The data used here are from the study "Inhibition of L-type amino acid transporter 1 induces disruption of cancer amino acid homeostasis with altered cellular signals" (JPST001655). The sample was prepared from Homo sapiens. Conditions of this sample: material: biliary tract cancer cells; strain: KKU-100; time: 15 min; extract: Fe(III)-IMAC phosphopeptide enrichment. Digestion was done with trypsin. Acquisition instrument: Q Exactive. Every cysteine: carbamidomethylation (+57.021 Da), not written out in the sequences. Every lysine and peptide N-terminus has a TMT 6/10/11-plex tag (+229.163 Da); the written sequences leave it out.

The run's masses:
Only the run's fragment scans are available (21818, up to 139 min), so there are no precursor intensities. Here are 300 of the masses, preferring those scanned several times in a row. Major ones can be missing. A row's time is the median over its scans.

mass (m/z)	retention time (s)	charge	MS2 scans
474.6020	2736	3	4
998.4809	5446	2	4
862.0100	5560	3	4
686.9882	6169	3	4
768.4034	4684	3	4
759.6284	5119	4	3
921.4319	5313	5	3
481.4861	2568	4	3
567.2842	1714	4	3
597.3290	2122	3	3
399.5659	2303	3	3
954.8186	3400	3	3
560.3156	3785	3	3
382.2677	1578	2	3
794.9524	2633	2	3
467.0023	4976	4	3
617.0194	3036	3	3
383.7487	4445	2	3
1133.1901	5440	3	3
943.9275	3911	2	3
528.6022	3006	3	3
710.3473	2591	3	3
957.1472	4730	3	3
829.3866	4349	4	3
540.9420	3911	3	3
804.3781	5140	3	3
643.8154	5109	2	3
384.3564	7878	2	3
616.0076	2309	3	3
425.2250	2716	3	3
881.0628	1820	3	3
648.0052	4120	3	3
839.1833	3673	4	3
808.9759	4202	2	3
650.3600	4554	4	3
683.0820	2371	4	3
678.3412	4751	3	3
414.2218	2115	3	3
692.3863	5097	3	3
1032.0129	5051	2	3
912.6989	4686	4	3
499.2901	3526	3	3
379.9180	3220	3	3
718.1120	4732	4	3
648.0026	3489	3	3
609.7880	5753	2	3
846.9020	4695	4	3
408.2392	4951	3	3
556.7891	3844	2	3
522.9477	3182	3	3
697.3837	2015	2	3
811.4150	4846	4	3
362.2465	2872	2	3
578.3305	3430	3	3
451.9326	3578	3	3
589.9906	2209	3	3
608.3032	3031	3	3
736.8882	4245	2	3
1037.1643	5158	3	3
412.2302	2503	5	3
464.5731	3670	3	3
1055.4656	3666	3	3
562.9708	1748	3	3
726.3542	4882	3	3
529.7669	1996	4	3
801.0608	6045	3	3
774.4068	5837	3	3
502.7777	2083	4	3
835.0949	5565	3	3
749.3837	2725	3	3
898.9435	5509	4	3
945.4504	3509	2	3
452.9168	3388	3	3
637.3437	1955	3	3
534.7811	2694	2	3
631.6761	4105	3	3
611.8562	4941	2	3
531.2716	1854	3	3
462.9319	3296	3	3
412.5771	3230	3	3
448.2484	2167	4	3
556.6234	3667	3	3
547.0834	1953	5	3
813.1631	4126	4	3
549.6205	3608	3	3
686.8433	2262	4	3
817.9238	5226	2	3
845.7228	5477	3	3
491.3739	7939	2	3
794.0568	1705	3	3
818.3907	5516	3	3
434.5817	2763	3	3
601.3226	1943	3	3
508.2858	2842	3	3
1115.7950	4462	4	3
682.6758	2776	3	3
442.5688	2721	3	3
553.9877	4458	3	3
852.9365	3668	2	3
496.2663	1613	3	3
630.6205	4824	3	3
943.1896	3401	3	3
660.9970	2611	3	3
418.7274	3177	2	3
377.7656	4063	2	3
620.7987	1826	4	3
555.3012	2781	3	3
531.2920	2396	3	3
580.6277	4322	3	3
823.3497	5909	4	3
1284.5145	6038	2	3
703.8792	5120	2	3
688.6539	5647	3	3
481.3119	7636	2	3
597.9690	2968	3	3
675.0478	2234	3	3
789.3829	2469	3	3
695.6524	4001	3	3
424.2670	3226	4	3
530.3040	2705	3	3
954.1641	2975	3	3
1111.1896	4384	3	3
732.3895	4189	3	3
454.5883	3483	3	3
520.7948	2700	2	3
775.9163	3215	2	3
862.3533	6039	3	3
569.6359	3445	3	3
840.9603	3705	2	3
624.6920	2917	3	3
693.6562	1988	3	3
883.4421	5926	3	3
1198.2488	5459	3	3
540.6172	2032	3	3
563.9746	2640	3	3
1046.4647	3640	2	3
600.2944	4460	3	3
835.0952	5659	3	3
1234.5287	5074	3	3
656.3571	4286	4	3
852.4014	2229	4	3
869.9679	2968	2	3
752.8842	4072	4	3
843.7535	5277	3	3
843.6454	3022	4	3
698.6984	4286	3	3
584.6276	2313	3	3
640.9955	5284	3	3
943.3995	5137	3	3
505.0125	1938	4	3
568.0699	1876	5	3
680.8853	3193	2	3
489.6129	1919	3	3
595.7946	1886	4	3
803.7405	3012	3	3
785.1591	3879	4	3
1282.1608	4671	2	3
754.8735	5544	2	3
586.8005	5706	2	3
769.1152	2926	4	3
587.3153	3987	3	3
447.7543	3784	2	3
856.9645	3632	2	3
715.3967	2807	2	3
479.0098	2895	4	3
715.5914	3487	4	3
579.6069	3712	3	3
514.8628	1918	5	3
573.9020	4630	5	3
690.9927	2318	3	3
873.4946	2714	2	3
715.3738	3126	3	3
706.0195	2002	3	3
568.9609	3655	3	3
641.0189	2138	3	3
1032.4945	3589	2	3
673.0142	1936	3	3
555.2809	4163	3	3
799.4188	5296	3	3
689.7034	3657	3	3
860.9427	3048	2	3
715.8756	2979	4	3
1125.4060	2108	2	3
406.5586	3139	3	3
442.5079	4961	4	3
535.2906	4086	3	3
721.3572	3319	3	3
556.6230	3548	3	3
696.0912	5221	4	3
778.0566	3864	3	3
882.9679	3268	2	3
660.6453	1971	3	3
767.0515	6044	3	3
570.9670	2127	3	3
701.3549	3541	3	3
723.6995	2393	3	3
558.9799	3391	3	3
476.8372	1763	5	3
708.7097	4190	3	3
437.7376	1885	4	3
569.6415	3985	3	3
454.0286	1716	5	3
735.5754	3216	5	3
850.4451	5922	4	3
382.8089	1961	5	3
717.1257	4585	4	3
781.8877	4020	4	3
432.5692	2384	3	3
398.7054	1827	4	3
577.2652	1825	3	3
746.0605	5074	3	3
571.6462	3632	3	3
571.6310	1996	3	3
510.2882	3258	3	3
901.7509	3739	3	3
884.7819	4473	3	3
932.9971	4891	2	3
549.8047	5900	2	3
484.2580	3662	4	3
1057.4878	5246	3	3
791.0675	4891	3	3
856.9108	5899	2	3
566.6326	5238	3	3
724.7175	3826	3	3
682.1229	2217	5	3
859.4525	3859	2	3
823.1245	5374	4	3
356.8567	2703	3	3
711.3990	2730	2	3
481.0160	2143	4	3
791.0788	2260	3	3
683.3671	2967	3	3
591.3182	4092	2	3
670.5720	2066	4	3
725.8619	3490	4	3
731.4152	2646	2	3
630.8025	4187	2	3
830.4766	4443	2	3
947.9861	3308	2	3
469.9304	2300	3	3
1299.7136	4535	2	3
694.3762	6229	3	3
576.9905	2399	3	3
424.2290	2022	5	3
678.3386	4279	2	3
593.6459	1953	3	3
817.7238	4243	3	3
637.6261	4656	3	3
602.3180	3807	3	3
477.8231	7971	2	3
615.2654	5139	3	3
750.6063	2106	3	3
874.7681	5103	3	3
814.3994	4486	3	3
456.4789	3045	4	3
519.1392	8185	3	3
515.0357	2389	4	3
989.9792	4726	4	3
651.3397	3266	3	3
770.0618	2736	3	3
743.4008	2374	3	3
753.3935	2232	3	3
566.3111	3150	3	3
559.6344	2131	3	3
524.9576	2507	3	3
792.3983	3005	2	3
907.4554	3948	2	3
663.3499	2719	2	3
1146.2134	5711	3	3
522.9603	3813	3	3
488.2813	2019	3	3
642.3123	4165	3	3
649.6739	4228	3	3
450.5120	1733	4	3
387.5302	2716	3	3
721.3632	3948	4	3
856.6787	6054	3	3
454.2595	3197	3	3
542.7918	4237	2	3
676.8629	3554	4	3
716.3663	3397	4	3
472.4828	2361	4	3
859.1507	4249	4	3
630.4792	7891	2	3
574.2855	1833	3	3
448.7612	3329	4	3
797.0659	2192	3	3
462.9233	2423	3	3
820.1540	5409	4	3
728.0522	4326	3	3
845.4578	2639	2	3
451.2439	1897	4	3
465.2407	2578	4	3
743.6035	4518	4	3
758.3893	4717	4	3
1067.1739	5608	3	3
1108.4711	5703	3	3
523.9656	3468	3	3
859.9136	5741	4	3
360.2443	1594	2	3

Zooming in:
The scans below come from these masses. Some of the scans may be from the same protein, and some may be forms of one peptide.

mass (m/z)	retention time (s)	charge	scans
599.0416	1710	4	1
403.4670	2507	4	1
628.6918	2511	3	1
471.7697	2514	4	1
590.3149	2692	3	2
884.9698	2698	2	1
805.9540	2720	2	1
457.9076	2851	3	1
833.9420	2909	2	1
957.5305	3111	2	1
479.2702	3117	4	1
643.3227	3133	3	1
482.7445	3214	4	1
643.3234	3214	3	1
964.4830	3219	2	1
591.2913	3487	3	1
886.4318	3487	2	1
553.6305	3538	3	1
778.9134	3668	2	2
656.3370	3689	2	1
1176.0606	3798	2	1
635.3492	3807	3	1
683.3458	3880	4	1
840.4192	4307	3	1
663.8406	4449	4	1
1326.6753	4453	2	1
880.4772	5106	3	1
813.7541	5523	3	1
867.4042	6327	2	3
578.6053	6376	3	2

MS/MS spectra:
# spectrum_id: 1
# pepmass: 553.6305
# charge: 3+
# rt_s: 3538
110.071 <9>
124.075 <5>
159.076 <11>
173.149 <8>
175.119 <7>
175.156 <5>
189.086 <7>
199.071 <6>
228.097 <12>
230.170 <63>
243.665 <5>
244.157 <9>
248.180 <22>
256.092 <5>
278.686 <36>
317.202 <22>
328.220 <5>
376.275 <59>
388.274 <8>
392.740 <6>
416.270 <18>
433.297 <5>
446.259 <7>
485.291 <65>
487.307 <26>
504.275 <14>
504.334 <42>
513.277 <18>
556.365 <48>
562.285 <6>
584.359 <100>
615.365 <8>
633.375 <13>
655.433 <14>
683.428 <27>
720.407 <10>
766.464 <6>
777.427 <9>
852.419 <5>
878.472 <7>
Likeliest peptide: SVS[Phospho]VVTGSEQK
Confidence: 99%
Other possibilities: none in contention
Protein: Centrosomal protein of 131 kDa (CEP131, Q9UPN4)
Explained peaks: 376.275 [y1], 504.334 [y2], 633.375 [y3], 720.407 [y4], 777.427 [y5], 878.472 [y6], 317.202 [b1], 416.270 [b2], 487.307 [y2-17], 244.157 [y2-17^2], 615.365 [y3-18], 485.291 [b3-98], 584.359 [b4-98], 683.428 [b5-98], 388.274 [a2], 159.076 [internal-TG], 230.170 [intact tag]

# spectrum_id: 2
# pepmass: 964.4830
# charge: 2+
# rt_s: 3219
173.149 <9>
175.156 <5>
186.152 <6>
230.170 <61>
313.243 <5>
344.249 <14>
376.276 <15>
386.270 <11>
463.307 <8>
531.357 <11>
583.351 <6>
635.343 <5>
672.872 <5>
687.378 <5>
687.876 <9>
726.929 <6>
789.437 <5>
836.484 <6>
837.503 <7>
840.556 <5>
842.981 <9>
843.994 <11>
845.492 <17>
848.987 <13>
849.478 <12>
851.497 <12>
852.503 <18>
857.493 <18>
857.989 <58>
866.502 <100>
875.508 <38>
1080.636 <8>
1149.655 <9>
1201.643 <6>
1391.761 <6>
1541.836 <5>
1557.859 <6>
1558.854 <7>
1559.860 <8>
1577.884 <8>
Likeliest peptide: RQS[Phospho]S[Phospho]SRFNLSK
Confidence: 80%
Other possibilities: RQS[Phospho]SS[Phospho]RFNLSK (prob. 10%)
Protein: Serine/threonine-protein phosphatase 2A 56 kDa regulatory subunit delta isoform (PPP2R5D, Q14738)
Explained peaks (first sequence): 376.276 [y1], 463.307 [y2], 837.503 [y5], 1080.636 [y7], 386.270 [b1], 1149.655 [y8-98], 583.351 [b3-98], 230.170 [intact tag]

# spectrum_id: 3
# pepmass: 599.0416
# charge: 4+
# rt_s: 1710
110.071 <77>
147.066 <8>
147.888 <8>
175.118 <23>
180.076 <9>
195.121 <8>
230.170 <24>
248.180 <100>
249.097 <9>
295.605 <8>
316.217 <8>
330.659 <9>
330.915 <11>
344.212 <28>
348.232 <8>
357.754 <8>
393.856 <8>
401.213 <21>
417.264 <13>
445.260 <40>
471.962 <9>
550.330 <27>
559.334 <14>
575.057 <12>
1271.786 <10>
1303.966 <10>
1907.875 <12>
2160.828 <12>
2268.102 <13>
Likeliest peptide: no reliable match

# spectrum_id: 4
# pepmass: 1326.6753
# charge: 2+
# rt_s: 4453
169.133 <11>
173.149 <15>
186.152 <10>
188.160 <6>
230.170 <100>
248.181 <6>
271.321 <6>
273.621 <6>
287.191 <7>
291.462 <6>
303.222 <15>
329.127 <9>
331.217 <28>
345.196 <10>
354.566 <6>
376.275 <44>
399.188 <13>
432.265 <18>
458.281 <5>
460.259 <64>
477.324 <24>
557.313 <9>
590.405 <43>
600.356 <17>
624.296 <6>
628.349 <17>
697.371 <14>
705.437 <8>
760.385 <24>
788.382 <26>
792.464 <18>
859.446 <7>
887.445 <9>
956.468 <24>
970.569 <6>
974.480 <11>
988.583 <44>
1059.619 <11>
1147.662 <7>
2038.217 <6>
Likeliest peptide: TEPACVSPIQNS[Phospho]APVSDLTK
Confidence: 70%
Other possibilities: TEPACVS[Phospho]PIQNSAPVSDLTK (prob. 30%)
Protein: Zinc finger protein basonuclin-2 (BNC2, Q6ZN30)
Explained peaks (first sequence): 376.275 [y1], 477.324 [y2], 590.405 [y3], 705.437 [y4], 792.464 [y5], 988.583 [y7], 1059.619 [y8], 331.217 [b1], 460.259 [b2], 557.313 [b3], 628.349 [b4], 788.382 [b5], 887.445 [b6], 974.480 [b7], 970.569 [y7-18], 956.468 [b7-18], 303.222 [a1], 432.265 [a2], 600.356 [a4], 760.385 [a5], 329.127 [internal-PAC], 399.188 [internal-PVSD], 230.170 [intact tag]

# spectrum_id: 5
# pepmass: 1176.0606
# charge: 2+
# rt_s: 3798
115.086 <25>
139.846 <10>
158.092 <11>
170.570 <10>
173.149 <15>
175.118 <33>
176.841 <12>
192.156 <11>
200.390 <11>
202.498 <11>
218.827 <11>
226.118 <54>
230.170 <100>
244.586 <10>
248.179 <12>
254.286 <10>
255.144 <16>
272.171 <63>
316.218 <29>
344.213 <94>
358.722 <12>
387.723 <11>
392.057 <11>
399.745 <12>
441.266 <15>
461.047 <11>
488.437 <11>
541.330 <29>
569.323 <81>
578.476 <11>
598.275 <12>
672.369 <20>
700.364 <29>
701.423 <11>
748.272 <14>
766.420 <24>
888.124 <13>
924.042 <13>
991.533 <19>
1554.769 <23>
Likeliest peptide: NPQMPQYSSPQPGSALS[Phospho]PR
Confidence: 80%
Other possibilities: NPQMPQYSSPQPGS[Phospho]ALSPR (prob. 10%)
Protein: AT-rich interactive domain-containing protein 1A (ARID1A, O14497)
Explained peaks (first sequence): 175.118 [y1], 272.171 [y2], 344.213 [b1], 441.266 [b2], 569.323 [b3], 700.364 [b4], 158.092 [y1-17], 255.144 [y2-17], 766.420 [y8-98], 991.533 [y10-98], 316.218 [a1], 541.330 [a3], 672.369 [a4], 226.118 [internal-PQ], 230.170 [intact tag]

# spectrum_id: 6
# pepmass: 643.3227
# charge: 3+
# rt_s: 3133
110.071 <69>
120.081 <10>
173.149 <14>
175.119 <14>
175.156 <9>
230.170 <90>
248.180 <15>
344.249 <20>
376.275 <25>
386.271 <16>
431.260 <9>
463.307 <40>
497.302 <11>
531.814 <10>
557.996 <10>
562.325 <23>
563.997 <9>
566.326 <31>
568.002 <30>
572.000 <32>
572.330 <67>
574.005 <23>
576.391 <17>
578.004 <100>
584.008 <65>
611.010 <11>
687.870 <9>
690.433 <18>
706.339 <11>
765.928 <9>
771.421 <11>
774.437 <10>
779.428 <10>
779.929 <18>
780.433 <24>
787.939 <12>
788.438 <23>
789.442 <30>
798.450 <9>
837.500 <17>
Likeliest peptide: RQSS[Phospho]S[Phospho]RFNLSK
Confidence: 60%
Other possibilities: RQS[Phospho]SS[Phospho]RFNLSK (prob. 30%); RQS[Phospho]S[Phospho]SRFNLSK (prob. 10%)
Protein: Serine/threonine-protein phosphatase 2A 56 kDa regulatory subunit delta isoform (PPP2R5D, Q14738)
Explained peaks (first sequence): 376.275 [y1], 463.307 [y2], 576.391 [y3], 690.433 [y4], 837.500 [y5], 497.302 [y6^2], 386.271 [b1], 531.814 [y7-98^2], 120.081 [F immonium], 230.170 [intact tag]

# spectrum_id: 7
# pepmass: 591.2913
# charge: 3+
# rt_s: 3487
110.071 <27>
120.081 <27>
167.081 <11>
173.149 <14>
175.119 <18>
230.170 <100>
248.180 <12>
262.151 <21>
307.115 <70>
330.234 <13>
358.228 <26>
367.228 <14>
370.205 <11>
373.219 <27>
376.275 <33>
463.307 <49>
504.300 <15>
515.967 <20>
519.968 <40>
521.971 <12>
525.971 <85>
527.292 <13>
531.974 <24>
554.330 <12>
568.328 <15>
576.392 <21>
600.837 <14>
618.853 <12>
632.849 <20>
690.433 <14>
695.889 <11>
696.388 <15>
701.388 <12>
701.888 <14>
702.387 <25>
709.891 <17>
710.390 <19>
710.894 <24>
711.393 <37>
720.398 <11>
Likeliest peptide: QS[Phospho]S[Phospho]SRFNLSK
Confidence: 40%
Other possibilities: QS[Phospho]SS[Phospho]RFNLSK (prob. 35%); QSS[Phospho]S[Phospho]RFNLSK (prob. 25%)
Protein: Serine/threonine-protein phosphatase 2A 56 kDa regulatory subunit delta isoform (PPP2R5D, Q14738)
Explained peaks (first sequence): 376.275 [y1], 463.307 [y2], 576.392 [y3], 690.433 [y4], 358.228 [b1], 330.234 [a1], 120.081 [F immonium], 230.170 [intact tag]

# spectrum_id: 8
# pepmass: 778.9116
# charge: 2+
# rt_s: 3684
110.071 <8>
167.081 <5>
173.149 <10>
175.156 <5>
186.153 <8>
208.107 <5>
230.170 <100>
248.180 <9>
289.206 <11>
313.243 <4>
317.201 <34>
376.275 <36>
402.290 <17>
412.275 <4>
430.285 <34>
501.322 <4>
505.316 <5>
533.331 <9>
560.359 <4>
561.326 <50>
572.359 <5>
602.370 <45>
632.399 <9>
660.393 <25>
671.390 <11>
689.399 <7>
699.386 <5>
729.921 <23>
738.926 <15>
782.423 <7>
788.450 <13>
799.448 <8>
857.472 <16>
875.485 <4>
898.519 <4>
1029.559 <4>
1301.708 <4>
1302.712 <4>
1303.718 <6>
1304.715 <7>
Likeliest peptide: SIMVQS[Phospho]PEK
Confidence: 99%
Other possibilities: none in contention
Protein: Bifunctional 3'-5' exonuclease/ATP-dependent helicase WRN (WRN, Q14191)
Explained peaks: 376.275 [y1], 505.316 [y2], 602.370 [y3], 317.201 [b1], 430.285 [b2], 561.326 [b3], 660.393 [b4], 788.450 [b5], 671.390 [y4-98], 799.448 [y5-98], 898.519 [y6-98], 1029.559 [y7-98], 412.275 [b2-18], 857.472 [b6-98], 289.206 [a1], 402.290 [a2], 533.331 [a3], 632.399 [a4], 729.921 [parent-98^2], 230.170 [intact tag]

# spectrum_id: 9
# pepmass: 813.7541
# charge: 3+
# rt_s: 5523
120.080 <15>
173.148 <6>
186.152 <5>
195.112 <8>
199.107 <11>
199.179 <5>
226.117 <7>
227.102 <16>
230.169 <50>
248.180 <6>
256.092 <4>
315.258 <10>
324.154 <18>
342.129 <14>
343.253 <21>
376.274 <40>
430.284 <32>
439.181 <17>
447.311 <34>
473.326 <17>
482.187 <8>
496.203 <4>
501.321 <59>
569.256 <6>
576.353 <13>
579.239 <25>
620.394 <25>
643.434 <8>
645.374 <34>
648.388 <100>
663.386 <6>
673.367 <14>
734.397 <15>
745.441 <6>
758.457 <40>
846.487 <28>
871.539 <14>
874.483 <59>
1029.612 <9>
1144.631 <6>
Likeliest peptide: LSAFPEPPEDGTLLS[Phospho]EAK
Confidence: 99%
Other possibilities: none in contention
Protein: Centrosomal protein of 131 kDa (CEP131, Q9UPN4)
Explained peaks: 376.274 [y1], 447.311 [y2], 576.353 [y3], 343.253 [b1], 430.284 [b2], 501.321 [b3], 648.388 [b4], 745.441 [b5], 874.483 [b6], 645.374 [y4-98], 758.457 [y5-98], 871.539 [y6-98], 1029.612 [y8-98], 1144.631 [y9-98], 734.397 [y12-98^2], 315.258 [a1], 473.326 [a3], 620.394 [a4], 846.487 [a6], 195.112 [internal-PP], 199.107 [internal-PE-28], 227.102 [internal-PE], 324.154 [internal-PEP], 342.129 [internal-PED], 439.181 [internal-PPED], 496.203 [internal-PPEDG], 120.080 [F immonium], 230.169 [intact tag]

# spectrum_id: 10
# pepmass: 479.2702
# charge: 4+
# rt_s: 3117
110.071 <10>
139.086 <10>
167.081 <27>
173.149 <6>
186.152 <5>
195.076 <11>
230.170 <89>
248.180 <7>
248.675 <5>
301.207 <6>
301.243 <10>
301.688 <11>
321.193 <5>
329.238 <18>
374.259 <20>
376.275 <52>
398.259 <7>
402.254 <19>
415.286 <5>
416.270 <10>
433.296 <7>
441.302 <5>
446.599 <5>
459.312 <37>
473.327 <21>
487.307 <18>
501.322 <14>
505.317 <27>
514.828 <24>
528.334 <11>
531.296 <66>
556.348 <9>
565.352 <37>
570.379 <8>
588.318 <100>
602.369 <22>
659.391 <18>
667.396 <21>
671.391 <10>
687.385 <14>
Likeliest peptide: VSDGVTKS[Phospho]PEK
Confidence: 99%
Other possibilities: none in contention
Protein: Microtubule-associated protein 2 (MAP2, P11137)
Explained peaks: 376.275 [y1], 505.317 [y2], 602.369 [y3], 301.688 [y3^2], 329.238 [b1], 416.270 [b2], 531.296 [b3], 588.318 [b4], 687.385 [b5], 487.307 [y2-18], 671.391 [y4-98], 514.828 [y5-98^2], 565.352 [y6-98^2], 398.259 [b2-18], 301.243 [a1], 659.391 [a5], 441.302 [internal-TK-18], 459.312 [internal-TK], 230.170 [intact tag]

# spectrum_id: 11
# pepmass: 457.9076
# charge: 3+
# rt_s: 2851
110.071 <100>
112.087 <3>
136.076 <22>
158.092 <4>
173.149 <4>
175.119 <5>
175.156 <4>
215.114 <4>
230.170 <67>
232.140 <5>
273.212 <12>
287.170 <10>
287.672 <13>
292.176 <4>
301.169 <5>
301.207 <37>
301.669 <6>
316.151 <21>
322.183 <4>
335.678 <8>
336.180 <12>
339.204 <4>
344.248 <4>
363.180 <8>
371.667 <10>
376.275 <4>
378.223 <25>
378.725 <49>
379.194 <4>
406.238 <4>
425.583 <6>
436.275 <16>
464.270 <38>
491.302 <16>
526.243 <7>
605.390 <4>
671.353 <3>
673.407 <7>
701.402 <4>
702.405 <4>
Likeliest peptide: AYHS[Phospho]LKD
Confidence: 99%
Other possibilities: none in contention
Protein: Plakophilin-2 (PKP2, Q99959)
Explained peaks: 491.302 [y2], 301.207 [b1], 464.270 [b2], 301.169 [b3^2], 673.407 [y4-98], 335.678 [b4-98^2], 273.212 [a1], 436.275 [a2], 110.071 [H immonium], 136.076 [Y immonium], 230.170 [intact tag]

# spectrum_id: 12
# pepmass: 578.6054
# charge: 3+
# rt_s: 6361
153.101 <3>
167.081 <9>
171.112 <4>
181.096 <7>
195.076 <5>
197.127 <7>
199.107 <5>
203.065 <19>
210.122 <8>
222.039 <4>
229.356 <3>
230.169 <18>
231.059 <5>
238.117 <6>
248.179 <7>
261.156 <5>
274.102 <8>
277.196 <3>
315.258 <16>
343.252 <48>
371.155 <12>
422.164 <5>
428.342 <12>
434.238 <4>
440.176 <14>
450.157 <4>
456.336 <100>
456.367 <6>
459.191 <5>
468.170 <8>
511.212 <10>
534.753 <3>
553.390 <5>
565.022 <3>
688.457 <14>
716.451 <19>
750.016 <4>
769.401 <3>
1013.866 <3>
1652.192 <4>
Likeliest peptide: LLPYPTLAS[Phospho]PAS[Phospho]D
Confidence: 70%
Other possibilities: LLPYPT[Phospho]LASPAS[Phospho]D (prob. 15%); LLPYPT[Phospho]LAS[Phospho]PASD (prob. 10%)
Protein: TCF3 fusion partner (TFPT, P0C1Z6)
Explained peaks (first sequence): 343.252 [b1], 456.336 [b2], 553.390 [b3], 716.451 [b4], 203.065 [y2-98], 274.102 [y3-98], 371.155 [y4-98], 315.258 [a1], 428.342 [a2], 688.457 [a4], 171.112 [internal-PT-28], 181.096 [internal-PT-18], 199.107 [internal-PT], 230.169 [intact tag]

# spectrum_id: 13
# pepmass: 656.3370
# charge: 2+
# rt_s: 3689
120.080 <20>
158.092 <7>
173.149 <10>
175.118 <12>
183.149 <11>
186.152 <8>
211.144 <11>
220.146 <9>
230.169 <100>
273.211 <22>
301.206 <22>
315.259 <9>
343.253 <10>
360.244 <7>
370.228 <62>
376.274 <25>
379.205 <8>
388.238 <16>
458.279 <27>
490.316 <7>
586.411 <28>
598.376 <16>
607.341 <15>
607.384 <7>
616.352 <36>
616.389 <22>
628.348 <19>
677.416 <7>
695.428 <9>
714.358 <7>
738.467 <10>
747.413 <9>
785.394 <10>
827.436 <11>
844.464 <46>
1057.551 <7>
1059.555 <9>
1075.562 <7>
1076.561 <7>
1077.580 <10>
Likeliest peptide: AS[Phospho]PPLFQSR
Confidence: 98%
Other possibilities: none in contention
Protein: Period circadian protein homolog 2 (PER2, O15055)
Explained peaks: 175.118 [y1], 747.413 [y6], 844.464 [y7], 301.206 [b1], 158.092 [y1-17], 827.436 [y7-17], 370.228 [b2-98], 677.416 [b5-98], 273.211 [a1], 607.341 [parent-98^2], 120.080 [F immonium], 230.169 [intact tag]

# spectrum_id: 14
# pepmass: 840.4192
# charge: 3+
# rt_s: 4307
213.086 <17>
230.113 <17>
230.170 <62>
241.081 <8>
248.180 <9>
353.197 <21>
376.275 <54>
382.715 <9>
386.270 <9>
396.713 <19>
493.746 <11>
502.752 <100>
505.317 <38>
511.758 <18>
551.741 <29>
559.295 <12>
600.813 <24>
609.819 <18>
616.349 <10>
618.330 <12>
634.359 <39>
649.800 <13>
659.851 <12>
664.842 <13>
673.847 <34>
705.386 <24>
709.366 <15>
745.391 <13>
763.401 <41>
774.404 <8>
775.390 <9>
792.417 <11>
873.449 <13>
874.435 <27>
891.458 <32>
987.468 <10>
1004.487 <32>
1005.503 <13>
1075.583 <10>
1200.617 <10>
Likeliest peptide: RSYS[Phospho]SPDITQAIQEEEK
Confidence: 70%
Other possibilities: RS[Phospho]YSSPDITQAIQEEEK (prob. 20%); RSYSS[Phospho]PDITQAIQEEEK (prob. 10%)
Protein: Ubiquitin carboxyl-terminal hydrolase 8 (USP8, P40818)
Explained peaks (first sequence): 376.275 [y1], 505.317 [y2], 634.359 [y3], 763.401 [y4], 891.458 [y5], 1075.583 [y7], 386.270 [b1], 551.741 [b7^2], 616.349 [y3-18], 745.391 [y4-18], 873.449 [y5-18], 874.435 [y5-17], 705.386 [b4-98], 353.197 [b4-98^2], 792.417 [b5-98], 396.713 [b5-98^2], 502.752 [b7-98^2], 559.295 [b8-98^2], 609.819 [b9-98^2], 649.800 [b9-18^2], 673.847 [b10-98^2], 709.366 [b11-98^2], 213.086 [internal-PD], 230.113 [internal-TQ], 230.170 [intact tag]

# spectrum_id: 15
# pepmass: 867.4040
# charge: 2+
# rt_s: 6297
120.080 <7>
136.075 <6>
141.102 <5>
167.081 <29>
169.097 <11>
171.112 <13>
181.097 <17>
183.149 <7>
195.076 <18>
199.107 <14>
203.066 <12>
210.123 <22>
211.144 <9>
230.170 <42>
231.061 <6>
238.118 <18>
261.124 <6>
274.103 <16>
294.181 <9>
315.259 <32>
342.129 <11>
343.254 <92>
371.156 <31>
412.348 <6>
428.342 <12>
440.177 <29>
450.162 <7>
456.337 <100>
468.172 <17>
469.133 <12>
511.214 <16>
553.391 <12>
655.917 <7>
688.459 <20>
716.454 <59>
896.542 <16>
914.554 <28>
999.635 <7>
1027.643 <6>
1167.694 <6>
Likeliest peptide: LLPYPTLAS[Phospho]PAS[Phospho]D
Confidence: 99%
Other possibilities: none in contention
Protein: TCF3 fusion partner (TFPT, P0C1Z6)
Explained peaks: 469.133 [y4], 343.254 [b1], 456.337 [b2], 553.391 [b3], 716.454 [b4], 914.554 [b6], 1027.643 [b7], 203.066 [y2-98], 274.103 [y3-98], 371.156 [y4-98], 896.542 [b6-18], 1167.694 [b9-98], 315.259 [a1], 428.342 [a2], 688.459 [a4], 141.102 [internal-PA-28], 169.097 [internal-PA], 171.112 [internal-PT-28], 181.097 [internal-PT-18], 183.149 [internal-LP-28], 199.107 [internal-PT], 211.144 [internal-LP], 261.124 [internal-PY], 136.075 [Y immonium], 230.170 [intact tag]

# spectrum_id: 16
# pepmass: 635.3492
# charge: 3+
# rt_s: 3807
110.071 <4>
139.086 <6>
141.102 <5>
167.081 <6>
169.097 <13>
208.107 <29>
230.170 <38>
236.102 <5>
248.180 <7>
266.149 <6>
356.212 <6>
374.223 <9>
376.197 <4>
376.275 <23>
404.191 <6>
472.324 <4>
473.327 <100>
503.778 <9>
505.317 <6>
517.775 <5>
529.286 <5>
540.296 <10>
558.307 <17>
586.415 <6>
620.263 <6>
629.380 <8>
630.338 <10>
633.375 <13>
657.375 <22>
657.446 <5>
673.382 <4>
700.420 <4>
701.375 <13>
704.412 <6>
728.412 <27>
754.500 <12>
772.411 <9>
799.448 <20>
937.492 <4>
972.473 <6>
Likeliest peptide: GSPSVAASS[Phospho]PPAIPK
Confidence: 85%
Other possibilities: GSPSVAAS[Phospho]SPPAIPK (prob. 15%)
Protein: Zinc finger protein 592 (ZNF592, Q92610)
Explained peaks (first sequence): 376.275 [y1], 473.327 [y2], 586.415 [y3], 657.446 [y4], 754.500 [y5], 374.223 [b2], 558.307 [b4], 657.375 [b5], 728.412 [b6], 799.448 [b7], 356.212 [b2-18], 540.296 [b4-18], 629.380 [a5], 700.420 [a6], 141.102 [internal-PA-28], 169.097 [internal-PA], 266.149 [internal-PPA], 230.170 [intact tag]

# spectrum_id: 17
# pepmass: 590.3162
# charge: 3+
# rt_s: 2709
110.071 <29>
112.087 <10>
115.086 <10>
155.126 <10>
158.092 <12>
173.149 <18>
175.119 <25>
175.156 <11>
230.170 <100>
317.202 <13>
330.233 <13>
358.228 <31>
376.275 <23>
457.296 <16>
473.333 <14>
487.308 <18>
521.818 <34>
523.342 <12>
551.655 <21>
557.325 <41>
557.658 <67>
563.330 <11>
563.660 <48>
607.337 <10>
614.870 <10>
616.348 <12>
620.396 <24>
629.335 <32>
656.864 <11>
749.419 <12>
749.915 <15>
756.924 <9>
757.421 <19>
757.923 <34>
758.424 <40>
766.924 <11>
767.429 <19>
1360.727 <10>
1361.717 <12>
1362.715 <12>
Likeliest peptide: SLGEKS[Phospho]PAASGAR
Confidence: 90%
Other possibilities: none in contention
Protein: Surfeit locus protein 6 (SURF6, O75683)
Explained peaks: 175.119 [y1], 629.335 [y7], 317.202 [b1], 487.308 [b3], 616.348 [b4], 158.092 [y1-17], 521.818 [b6-98^2], 1361.717 [b9-18], 1362.715 [b9-17], 557.658 [parent-98^3], 112.087 [R-17 immonium], 230.170 [intact tag]

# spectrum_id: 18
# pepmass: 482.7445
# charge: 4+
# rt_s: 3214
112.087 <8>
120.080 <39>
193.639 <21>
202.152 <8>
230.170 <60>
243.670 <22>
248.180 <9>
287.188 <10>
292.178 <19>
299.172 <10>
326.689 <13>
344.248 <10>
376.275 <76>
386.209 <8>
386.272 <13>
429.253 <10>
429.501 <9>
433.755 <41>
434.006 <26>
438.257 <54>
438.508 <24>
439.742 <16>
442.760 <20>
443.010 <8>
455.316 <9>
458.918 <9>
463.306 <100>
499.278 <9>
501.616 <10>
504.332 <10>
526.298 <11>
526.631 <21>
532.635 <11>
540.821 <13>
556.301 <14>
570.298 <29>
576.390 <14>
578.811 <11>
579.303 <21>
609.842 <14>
Likeliest peptide: RQS[Phospho]S[Phospho]SRFNLSK
Confidence: 60%
Other possibilities: RQS[Phospho]SS[Phospho]RFNLSK (prob. 35%)
Protein: Serine/threonine-protein phosphatase 2A 56 kDa regulatory subunit delta isoform (PPP2R5D, Q14738)
Explained peaks (first sequence): 376.275 [y1], 463.306 [y2], 576.390 [y3], 540.821 [y7^2], 386.272 [b1], 193.639 [b1^2], 292.178 [b3-98^2], 112.087 [R-17 immonium], 120.080 [F immonium], 230.170 [intact tag]

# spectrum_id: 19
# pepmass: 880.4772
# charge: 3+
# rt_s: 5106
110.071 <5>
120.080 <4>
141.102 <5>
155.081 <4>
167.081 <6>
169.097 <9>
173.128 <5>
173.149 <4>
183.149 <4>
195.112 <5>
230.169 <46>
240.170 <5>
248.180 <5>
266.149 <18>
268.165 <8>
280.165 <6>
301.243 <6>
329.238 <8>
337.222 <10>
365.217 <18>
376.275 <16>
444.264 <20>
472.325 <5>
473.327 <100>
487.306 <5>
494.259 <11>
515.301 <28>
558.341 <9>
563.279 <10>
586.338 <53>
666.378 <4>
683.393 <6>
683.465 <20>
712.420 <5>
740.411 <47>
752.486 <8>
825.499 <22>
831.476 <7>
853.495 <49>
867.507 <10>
Likeliest peptide: VDAAPGIPPAVESIQDS[Phospho]PLPK
Confidence: 99%
Other possibilities: none in contention
Protein: Tubulin-specific chaperone C (TBCC, Q15814)
Explained peaks: 376.275 [y1], 473.327 [y2], 683.465 [y4], 329.238 [b1], 444.264 [b2], 515.301 [b3], 586.338 [b4], 683.393 [b5], 740.411 [b6], 853.495 [b7], 752.486 [y5-98], 867.507 [y6-98], 301.243 [a1], 487.306 [a3], 558.341 [a4], 712.420 [a6], 825.499 [a7], 141.102 [internal-AP-28], 155.081 [internal-PG], 169.097 [internal-AP], 195.112 [internal-PP], 266.149 [internal-PPA], 268.165 [internal-PGI], 365.217 [internal-PGIP], 494.259 [internal-PPAVE], 230.169 [intact tag]

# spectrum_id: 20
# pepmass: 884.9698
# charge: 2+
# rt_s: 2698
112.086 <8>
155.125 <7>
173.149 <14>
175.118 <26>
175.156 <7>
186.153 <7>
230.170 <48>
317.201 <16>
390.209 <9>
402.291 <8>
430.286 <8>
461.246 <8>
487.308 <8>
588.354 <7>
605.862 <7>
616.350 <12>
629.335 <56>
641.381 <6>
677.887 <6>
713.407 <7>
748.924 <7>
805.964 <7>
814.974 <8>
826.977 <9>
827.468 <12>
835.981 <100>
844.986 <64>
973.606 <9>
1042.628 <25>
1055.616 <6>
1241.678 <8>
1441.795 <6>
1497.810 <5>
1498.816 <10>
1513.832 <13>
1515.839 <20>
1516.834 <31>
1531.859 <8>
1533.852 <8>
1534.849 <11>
The same neutral mass as scan 17, at another charge and at about the same time. The peaks in common include scan 17's b1, b3, b4, y1 and y7.
Likeliest peptide: SLGEKS[Phospho]PAASGAR
Confidence: 99%
Other possibilities: none in contention
Protein: Surfeit locus protein 6 (SURF6, O75683)
Explained peaks: 175.118 [y1], 390.209 [y4], 461.246 [y5], 629.335 [y7], 317.201 [b1], 430.286 [b2], 487.308 [b3], 616.350 [b4], 973.606 [b5], 1055.616 [y9-98], 1241.678 [y11-98], 677.887 [y12-98^2], 1042.628 [b6-98], 605.862 [b8-98^2], 641.381 [b9-98^2], 713.407 [b11-98^2], 748.924 [b12-98^2], 402.291 [a2], 588.354 [a4], 835.981 [parent-98^2], 112.086 [R-17 immonium], 230.170 [intact tag]

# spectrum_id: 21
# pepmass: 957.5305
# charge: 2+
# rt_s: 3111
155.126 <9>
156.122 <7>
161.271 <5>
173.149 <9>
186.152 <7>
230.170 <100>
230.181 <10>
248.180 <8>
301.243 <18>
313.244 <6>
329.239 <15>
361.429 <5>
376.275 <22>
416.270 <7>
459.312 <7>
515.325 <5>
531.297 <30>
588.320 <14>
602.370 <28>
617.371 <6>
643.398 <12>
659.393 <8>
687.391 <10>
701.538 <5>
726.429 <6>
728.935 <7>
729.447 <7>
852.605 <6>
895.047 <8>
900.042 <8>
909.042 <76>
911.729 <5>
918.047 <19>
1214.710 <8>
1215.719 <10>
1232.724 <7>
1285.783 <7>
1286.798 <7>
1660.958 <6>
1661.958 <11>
Same neutral mass as scan 10, in a different charge state and at about the same time. Shared peaks include scan 10's b1, b2, b3, b4, b5, y1 and y3.
Likeliest peptide: VSDGVTKS[Phospho]PEK
Confidence: 80%
Other possibilities: VSDGVT[Phospho]KSPEK (prob. 15%)
Protein: Microtubule-associated protein 2 (MAP2, P11137)
Explained peaks (first sequence): 376.275 [y1], 602.370 [y3], 329.239 [b1], 416.270 [b2], 531.297 [b3], 588.320 [b4], 687.391 [b5], 1285.783 [y8-98], 643.398 [y8-98^2], 1214.710 [b8-98], 301.243 [a1], 659.393 [a5], 230.170 [intact tag], 1215.719 [b8-98 M+1]

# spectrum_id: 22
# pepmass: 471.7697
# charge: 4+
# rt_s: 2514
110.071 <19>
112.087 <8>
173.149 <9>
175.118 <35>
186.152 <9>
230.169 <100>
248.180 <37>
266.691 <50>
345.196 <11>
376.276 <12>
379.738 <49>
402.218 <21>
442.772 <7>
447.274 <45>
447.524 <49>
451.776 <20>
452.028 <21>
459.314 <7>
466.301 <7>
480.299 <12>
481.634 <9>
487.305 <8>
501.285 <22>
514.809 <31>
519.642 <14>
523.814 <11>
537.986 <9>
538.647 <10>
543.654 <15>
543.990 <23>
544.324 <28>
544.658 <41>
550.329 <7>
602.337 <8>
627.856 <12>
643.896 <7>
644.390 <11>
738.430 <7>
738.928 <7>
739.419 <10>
Likeliest peptide: DGVTKS[Phospho]PEKR
Confidence: 99%
Other possibilities: none in contention
Protein: Microtubule-associated protein 2 (MAP2, P11137)
Explained peaks: 175.118 [y1], 266.691 [y2^2], 379.738 [y4^2], 345.196 [b1], 402.218 [b2], 501.285 [b3], 602.337 [b4], 480.299 [b5^2], 644.390 [y3-17], 514.809 [b6-98^2], 627.856 [b8-98^2], 447.274 [parent-98^4], 112.087 [R-17 immonium], 230.169 [intact tag], 447.524 [parent-98^4 M+1]

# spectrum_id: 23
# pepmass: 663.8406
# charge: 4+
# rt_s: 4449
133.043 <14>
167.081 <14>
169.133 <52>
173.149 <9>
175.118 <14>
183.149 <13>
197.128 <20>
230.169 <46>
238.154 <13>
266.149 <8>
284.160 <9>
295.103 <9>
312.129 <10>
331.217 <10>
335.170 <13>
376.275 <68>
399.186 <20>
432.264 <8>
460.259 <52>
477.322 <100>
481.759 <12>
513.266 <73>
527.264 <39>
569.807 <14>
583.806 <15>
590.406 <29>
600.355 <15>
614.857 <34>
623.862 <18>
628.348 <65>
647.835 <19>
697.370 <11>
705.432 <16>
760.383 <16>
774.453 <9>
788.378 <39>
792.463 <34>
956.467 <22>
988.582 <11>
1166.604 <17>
Likeliest peptide: TEPACVS[Phospho]PIQNSAPVSDLTK
Confidence: 99%
Other possibilities: none in contention
Protein: Zinc finger protein basonuclin-2 (BNC2, Q6ZN30)
Explained peaks: 376.275 [y1], 477.322 [y2], 590.406 [y3], 705.432 [y4], 792.463 [y5], 988.582 [y7], 331.217 [b1], 460.259 [b2], 628.348 [b4], 788.378 [b5], 774.453 [y5-18], 956.467 [b7-98], 1166.604 [b9-98], 432.264 [a2], 600.355 [a4], 760.383 [a5], 169.133 [internal-PV-28], 197.128 [internal-PV], 266.149 [internal-PVS-18], 284.160 [internal-PVS], 399.186 [internal-PVSD], 133.043 [C(cam) immonium], 230.169 [intact tag]

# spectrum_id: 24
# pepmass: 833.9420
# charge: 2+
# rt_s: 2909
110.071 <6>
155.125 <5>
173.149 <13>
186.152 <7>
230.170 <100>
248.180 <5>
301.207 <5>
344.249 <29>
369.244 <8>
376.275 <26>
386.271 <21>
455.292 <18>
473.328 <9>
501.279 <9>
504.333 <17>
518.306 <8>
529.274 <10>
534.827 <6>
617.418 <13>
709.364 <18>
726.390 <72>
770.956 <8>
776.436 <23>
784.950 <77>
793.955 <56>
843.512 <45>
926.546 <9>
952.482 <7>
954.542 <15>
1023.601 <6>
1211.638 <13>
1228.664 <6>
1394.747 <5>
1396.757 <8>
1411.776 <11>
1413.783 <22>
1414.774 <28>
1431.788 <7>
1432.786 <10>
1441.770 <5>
Likeliest peptide: RCPT[Phospho]PEIQK
Confidence: 99%
Other possibilities: none in contention
Protein: Ubiquitin carboxyl-terminal hydrolase 8 (USP8, P40818)
Explained peaks: 376.275 [y1], 504.333 [y2], 617.418 [y3], 843.512 [y5], 386.271 [b1], 926.546 [y6-98], 1023.601 [y7-98], 529.274 [b2-17], 726.390 [b4-98], 952.482 [b6-98], 518.306 [a2], 784.950 [parent-98^2], 230.170 [intact tag]

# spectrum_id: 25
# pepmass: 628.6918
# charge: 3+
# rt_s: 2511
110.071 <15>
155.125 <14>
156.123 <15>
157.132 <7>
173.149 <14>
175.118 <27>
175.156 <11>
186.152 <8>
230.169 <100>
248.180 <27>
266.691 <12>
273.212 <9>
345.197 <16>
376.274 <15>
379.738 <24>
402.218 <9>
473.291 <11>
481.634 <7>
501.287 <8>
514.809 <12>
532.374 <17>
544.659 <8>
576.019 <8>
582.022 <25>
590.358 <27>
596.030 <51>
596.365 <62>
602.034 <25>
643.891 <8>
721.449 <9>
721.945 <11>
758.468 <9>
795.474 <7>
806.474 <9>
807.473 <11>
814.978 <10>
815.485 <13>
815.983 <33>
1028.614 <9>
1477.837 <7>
Same neutral mass as scan 22, at another charge and at about the same time. The peaks in common include that scan's b1, b2, b3, y1, y2^2 and y4^2.
Likeliest peptide: DGVTKS[Phospho]PEKR
Confidence: 95%
Other possibilities: DGVT[Phospho]KSPEKR (prob. 5%)
Protein: Microtubule-associated protein 2 (MAP2, P11137)
Explained peaks (first sequence): 175.118 [y1], 532.374 [y2], 266.691 [y2^2], 758.468 [y4], 379.738 [y4^2], 345.197 [b1], 402.218 [b2], 501.287 [b3], 721.449 [y9-98^2], 1028.614 [b6-98], 514.809 [b6-98^2], 806.474 [b9-98^2], 473.291 [a3], 596.030 [parent-98^3], 230.169 [intact tag], 596.365 [parent-98^3 M+1], 721.945 [y9-98^2 M+1]

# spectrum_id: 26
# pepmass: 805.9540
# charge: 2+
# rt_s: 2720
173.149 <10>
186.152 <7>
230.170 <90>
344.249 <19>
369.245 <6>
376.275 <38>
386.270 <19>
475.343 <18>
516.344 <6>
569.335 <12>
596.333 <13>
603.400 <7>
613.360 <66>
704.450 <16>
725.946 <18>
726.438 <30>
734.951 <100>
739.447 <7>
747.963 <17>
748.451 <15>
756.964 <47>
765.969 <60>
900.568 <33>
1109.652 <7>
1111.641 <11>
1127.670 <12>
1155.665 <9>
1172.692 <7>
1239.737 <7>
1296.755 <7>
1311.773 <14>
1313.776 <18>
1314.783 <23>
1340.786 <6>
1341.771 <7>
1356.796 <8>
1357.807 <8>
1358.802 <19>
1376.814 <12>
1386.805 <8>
Likeliest peptide: RGTS[Phospho]PVTQVK
Confidence: 90%
Other possibilities: RGT[Phospho]SPVTQVK (prob. 5%)
Protein: Transcription factor SOX-6 (SOX6, P35712)
Explained peaks (first sequence): 376.275 [y1], 475.343 [y2], 603.400 [y3], 704.450 [y4], 900.568 [y6], 386.270 [b1], 613.360 [b4-98], 569.335 [b9-98^2], 516.344 [a3], 756.964 [parent-98^2], 230.170 [intact tag]

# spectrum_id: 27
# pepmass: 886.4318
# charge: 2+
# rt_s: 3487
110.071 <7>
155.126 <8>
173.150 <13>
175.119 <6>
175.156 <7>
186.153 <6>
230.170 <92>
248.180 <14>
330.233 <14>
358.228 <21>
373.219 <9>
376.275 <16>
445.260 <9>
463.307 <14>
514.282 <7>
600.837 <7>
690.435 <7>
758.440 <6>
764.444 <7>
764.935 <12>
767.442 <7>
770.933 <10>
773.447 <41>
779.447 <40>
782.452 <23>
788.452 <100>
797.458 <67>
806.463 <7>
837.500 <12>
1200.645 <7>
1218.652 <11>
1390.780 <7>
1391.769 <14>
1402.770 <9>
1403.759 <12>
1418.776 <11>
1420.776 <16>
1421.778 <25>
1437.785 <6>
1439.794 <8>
Likeliest peptide: QSS[Phospho]S[Phospho]RFNLSK
Confidence: 85%
Other possibilities: something else (prob. 15%)
Protein: Serine/threonine-protein phosphatase 2A 56 kDa regulatory subunit delta isoform (PPP2R5D, Q14738)
Explained peaks: 376.275 [y1], 463.307 [y2], 690.435 [y4], 837.500 [y5], 358.228 [b1], 445.260 [b2], 514.282 [b3-98], 330.233 [a1], 230.170 [intact tag]

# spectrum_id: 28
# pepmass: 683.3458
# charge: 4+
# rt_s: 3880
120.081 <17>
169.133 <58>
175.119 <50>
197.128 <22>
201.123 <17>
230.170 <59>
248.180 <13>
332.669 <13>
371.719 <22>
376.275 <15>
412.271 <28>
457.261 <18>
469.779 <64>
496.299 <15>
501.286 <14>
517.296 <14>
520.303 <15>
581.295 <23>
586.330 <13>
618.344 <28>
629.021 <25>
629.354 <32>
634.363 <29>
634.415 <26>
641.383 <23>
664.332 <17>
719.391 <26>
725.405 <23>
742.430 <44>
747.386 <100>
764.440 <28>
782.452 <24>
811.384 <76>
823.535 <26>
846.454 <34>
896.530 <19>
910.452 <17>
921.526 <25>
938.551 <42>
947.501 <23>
Likeliest peptide: no reliable match

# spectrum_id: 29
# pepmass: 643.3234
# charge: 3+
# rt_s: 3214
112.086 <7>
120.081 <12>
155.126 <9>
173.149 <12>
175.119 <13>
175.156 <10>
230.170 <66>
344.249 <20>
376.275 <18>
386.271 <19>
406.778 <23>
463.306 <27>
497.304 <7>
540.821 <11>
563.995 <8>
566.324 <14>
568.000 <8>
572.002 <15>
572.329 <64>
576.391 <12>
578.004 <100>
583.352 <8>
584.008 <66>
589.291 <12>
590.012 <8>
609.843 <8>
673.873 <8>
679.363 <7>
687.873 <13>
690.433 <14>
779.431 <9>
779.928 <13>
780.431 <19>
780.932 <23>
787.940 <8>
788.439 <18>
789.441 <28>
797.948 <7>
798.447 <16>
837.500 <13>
Against scan 27, this peptide measures about 156.10 Da heavier. The peaks in common include scan 27's y1, y2, y4 and y5.
Likeliest peptide: RQS[Phospho]S[Phospho]SRFNLSK
Confidence: 65%
Other possibilities: RQS[Phospho]SS[Phospho]RFNLSK (prob. 20%); RQSS[Phospho]S[Phospho]RFNLSK (prob. 10%)
Protein: Serine/threonine-protein phosphatase 2A 56 kDa regulatory subunit delta isoform (PPP2R5D, Q14738)
Explained peaks (first sequence): 376.275 [y1], 463.306 [y2], 576.391 [y3], 690.433 [y4], 837.500 [y5], 497.304 [y6^2], 540.821 [y7^2], 386.271 [b1], 583.352 [b3-98], 112.086 [R-17 immonium], 120.081 [F immonium], 230.170 [intact tag]

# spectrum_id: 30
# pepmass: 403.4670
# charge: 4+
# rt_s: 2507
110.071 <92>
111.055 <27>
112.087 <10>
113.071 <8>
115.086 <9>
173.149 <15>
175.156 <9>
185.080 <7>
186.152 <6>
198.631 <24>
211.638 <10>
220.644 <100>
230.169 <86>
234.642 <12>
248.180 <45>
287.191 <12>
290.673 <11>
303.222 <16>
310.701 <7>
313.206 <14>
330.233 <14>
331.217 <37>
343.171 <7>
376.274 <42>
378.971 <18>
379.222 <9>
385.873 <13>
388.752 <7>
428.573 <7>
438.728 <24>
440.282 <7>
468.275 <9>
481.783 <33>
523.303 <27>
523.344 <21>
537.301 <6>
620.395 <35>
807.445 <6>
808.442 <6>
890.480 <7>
Likeliest peptide: THT[Phospho]GERPFK
Confidence: 85%
Other possibilities: THS[Phospho]AERPFK (prob. 10%)
Protein: Zinc finger protein 774 (ZNF774, Q6NX45) (or a close relative)
Explained peaks (first sequence): 376.274 [y1], 523.344 [y2], 620.395 [y3], 310.701 [y3^2], 388.752 [y4^2], 481.783 [y6^2], 331.217 [b1], 468.275 [b2], 234.642 [b2^2], 523.303 [y7-98^2], 303.222 [a1], 440.282 [a2], 378.971 [parent-98^4], 343.171 [internal-GER], 110.071 [H immonium], 112.087 [R-17 immonium], 230.169 [intact tag], 379.222 [parent-98^4 M+1]

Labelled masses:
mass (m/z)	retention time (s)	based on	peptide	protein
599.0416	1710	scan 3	unassigned	-
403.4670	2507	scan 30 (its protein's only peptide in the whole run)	THT[Phospho]GERPFK	ZNF774 (or a close relative) (rests on one peptide)
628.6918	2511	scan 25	DGVTKS[Phospho]PEKR (site uncertain)	MAP2
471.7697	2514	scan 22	DGVTKS[Phospho]PEKR	MAP2
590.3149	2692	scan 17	SLGEKS[Phospho]PAASGAR	SURF6
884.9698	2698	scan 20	SLGEKS[Phospho]PAASGAR	SURF6
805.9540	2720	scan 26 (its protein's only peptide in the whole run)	RGTS[Phospho]PVTQVK (site uncertain)	SOX6 (rests on one peptide)
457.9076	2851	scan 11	AYHS[Phospho]LKD	PKP2
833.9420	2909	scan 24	RCPT[Phospho]PEIQK	USP8
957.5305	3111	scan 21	VSDGVTKS[Phospho]PEK (site uncertain)	MAP2
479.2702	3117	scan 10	VSDGVTKS[Phospho]PEK	MAP2
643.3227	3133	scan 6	RQSS[Phospho]S[Phospho]RFNLSK (site uncertain)	PPP2R5D
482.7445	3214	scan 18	RQS[Phospho]S[Phospho]SRFNLSK (site uncertain)	PPP2R5D
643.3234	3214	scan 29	RQS[Phospho]S[Phospho]SRFNLSK (site uncertain)	PPP2R5D
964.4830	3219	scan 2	RQS[Phospho]S[Phospho]SRFNLSK (site uncertain)	PPP2R5D
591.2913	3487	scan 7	QS[Phospho]S[Phospho]SRFNLSK (site uncertain)	PPP2R5D
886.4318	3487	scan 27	QSS[Phospho]S[Phospho]RFNLSK	PPP2R5D
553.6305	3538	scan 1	SVS[Phospho]VVTGSEQK	CEP131
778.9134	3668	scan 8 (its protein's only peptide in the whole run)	SIMVQS[Phospho]PEK	WRN (rests on one peptide)
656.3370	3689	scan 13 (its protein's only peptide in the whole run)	AS[Phospho]PPLFQSR	PER2 (rests on one peptide)
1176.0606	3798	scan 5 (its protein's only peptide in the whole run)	NPQMPQYSSPQPGSALS[Phospho]PR (site uncertain)	ARID1A (rests on one peptide)
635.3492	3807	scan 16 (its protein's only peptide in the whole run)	GSPSVAASS[Phospho]PPAIPK (site uncertain)	ZNF592 (rests on one peptide)
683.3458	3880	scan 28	unassigned	-
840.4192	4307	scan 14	RSYS[Phospho]SPDITQAIQEEEK (site uncertain)	USP8
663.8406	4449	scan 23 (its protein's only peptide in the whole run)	TEPACVS[Phospho]PIQNSAPVSDLTK	BNC2 (rests on one peptide)
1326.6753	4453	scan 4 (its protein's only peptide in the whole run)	TEPACVSPIQNS[Phospho]APVSDLTK (site uncertain)	BNC2 (rests on one peptide)
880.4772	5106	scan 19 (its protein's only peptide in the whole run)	VDAAPGIPPAVESIQDS[Phospho]PLPK	TBCC (rests on one peptide)
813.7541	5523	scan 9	LSAFPEPPEDGTLLS[Phospho]EAK	CEP131
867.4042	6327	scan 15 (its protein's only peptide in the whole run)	LLPYPTLAS[Phospho]PAS[Phospho]D	TFPT (rests on one peptide)
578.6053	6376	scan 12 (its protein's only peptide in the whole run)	LLPYPTLAS[Phospho]PAS[Phospho]D (site uncertain)	TFPT (rests on one peptide)

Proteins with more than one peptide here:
- Scans 1 and 9: 2 peptides of Centrosomal protein of 131 kDa (CEP131, Q9UPN4). These scans cover residues 45-55 and 511-528 of its 1083 residues.
- Scans 2, 6, 7, 18, 27 and 29: 2 peptides of Serine/threonine-protein phosphatase 2A 56 kDa regulatory subunit delta isoform (PPP2R5D, Q14738). These scans cover residues 86-96 of its 602 residues.
- Scans 10, 21, 22 and 25: 2 peptides of Microtubule-associated protein 2 (MAP2, P11137). These scans cover residues 1527-1538 of its 1827 residues.
- Scans 14 and 24: 2 peptides of Ubiquitin carboxyl-terminal hydrolase 8 (USP8, P40818). These scans cover residues 574-582 and 715-731 of its 1118 residues.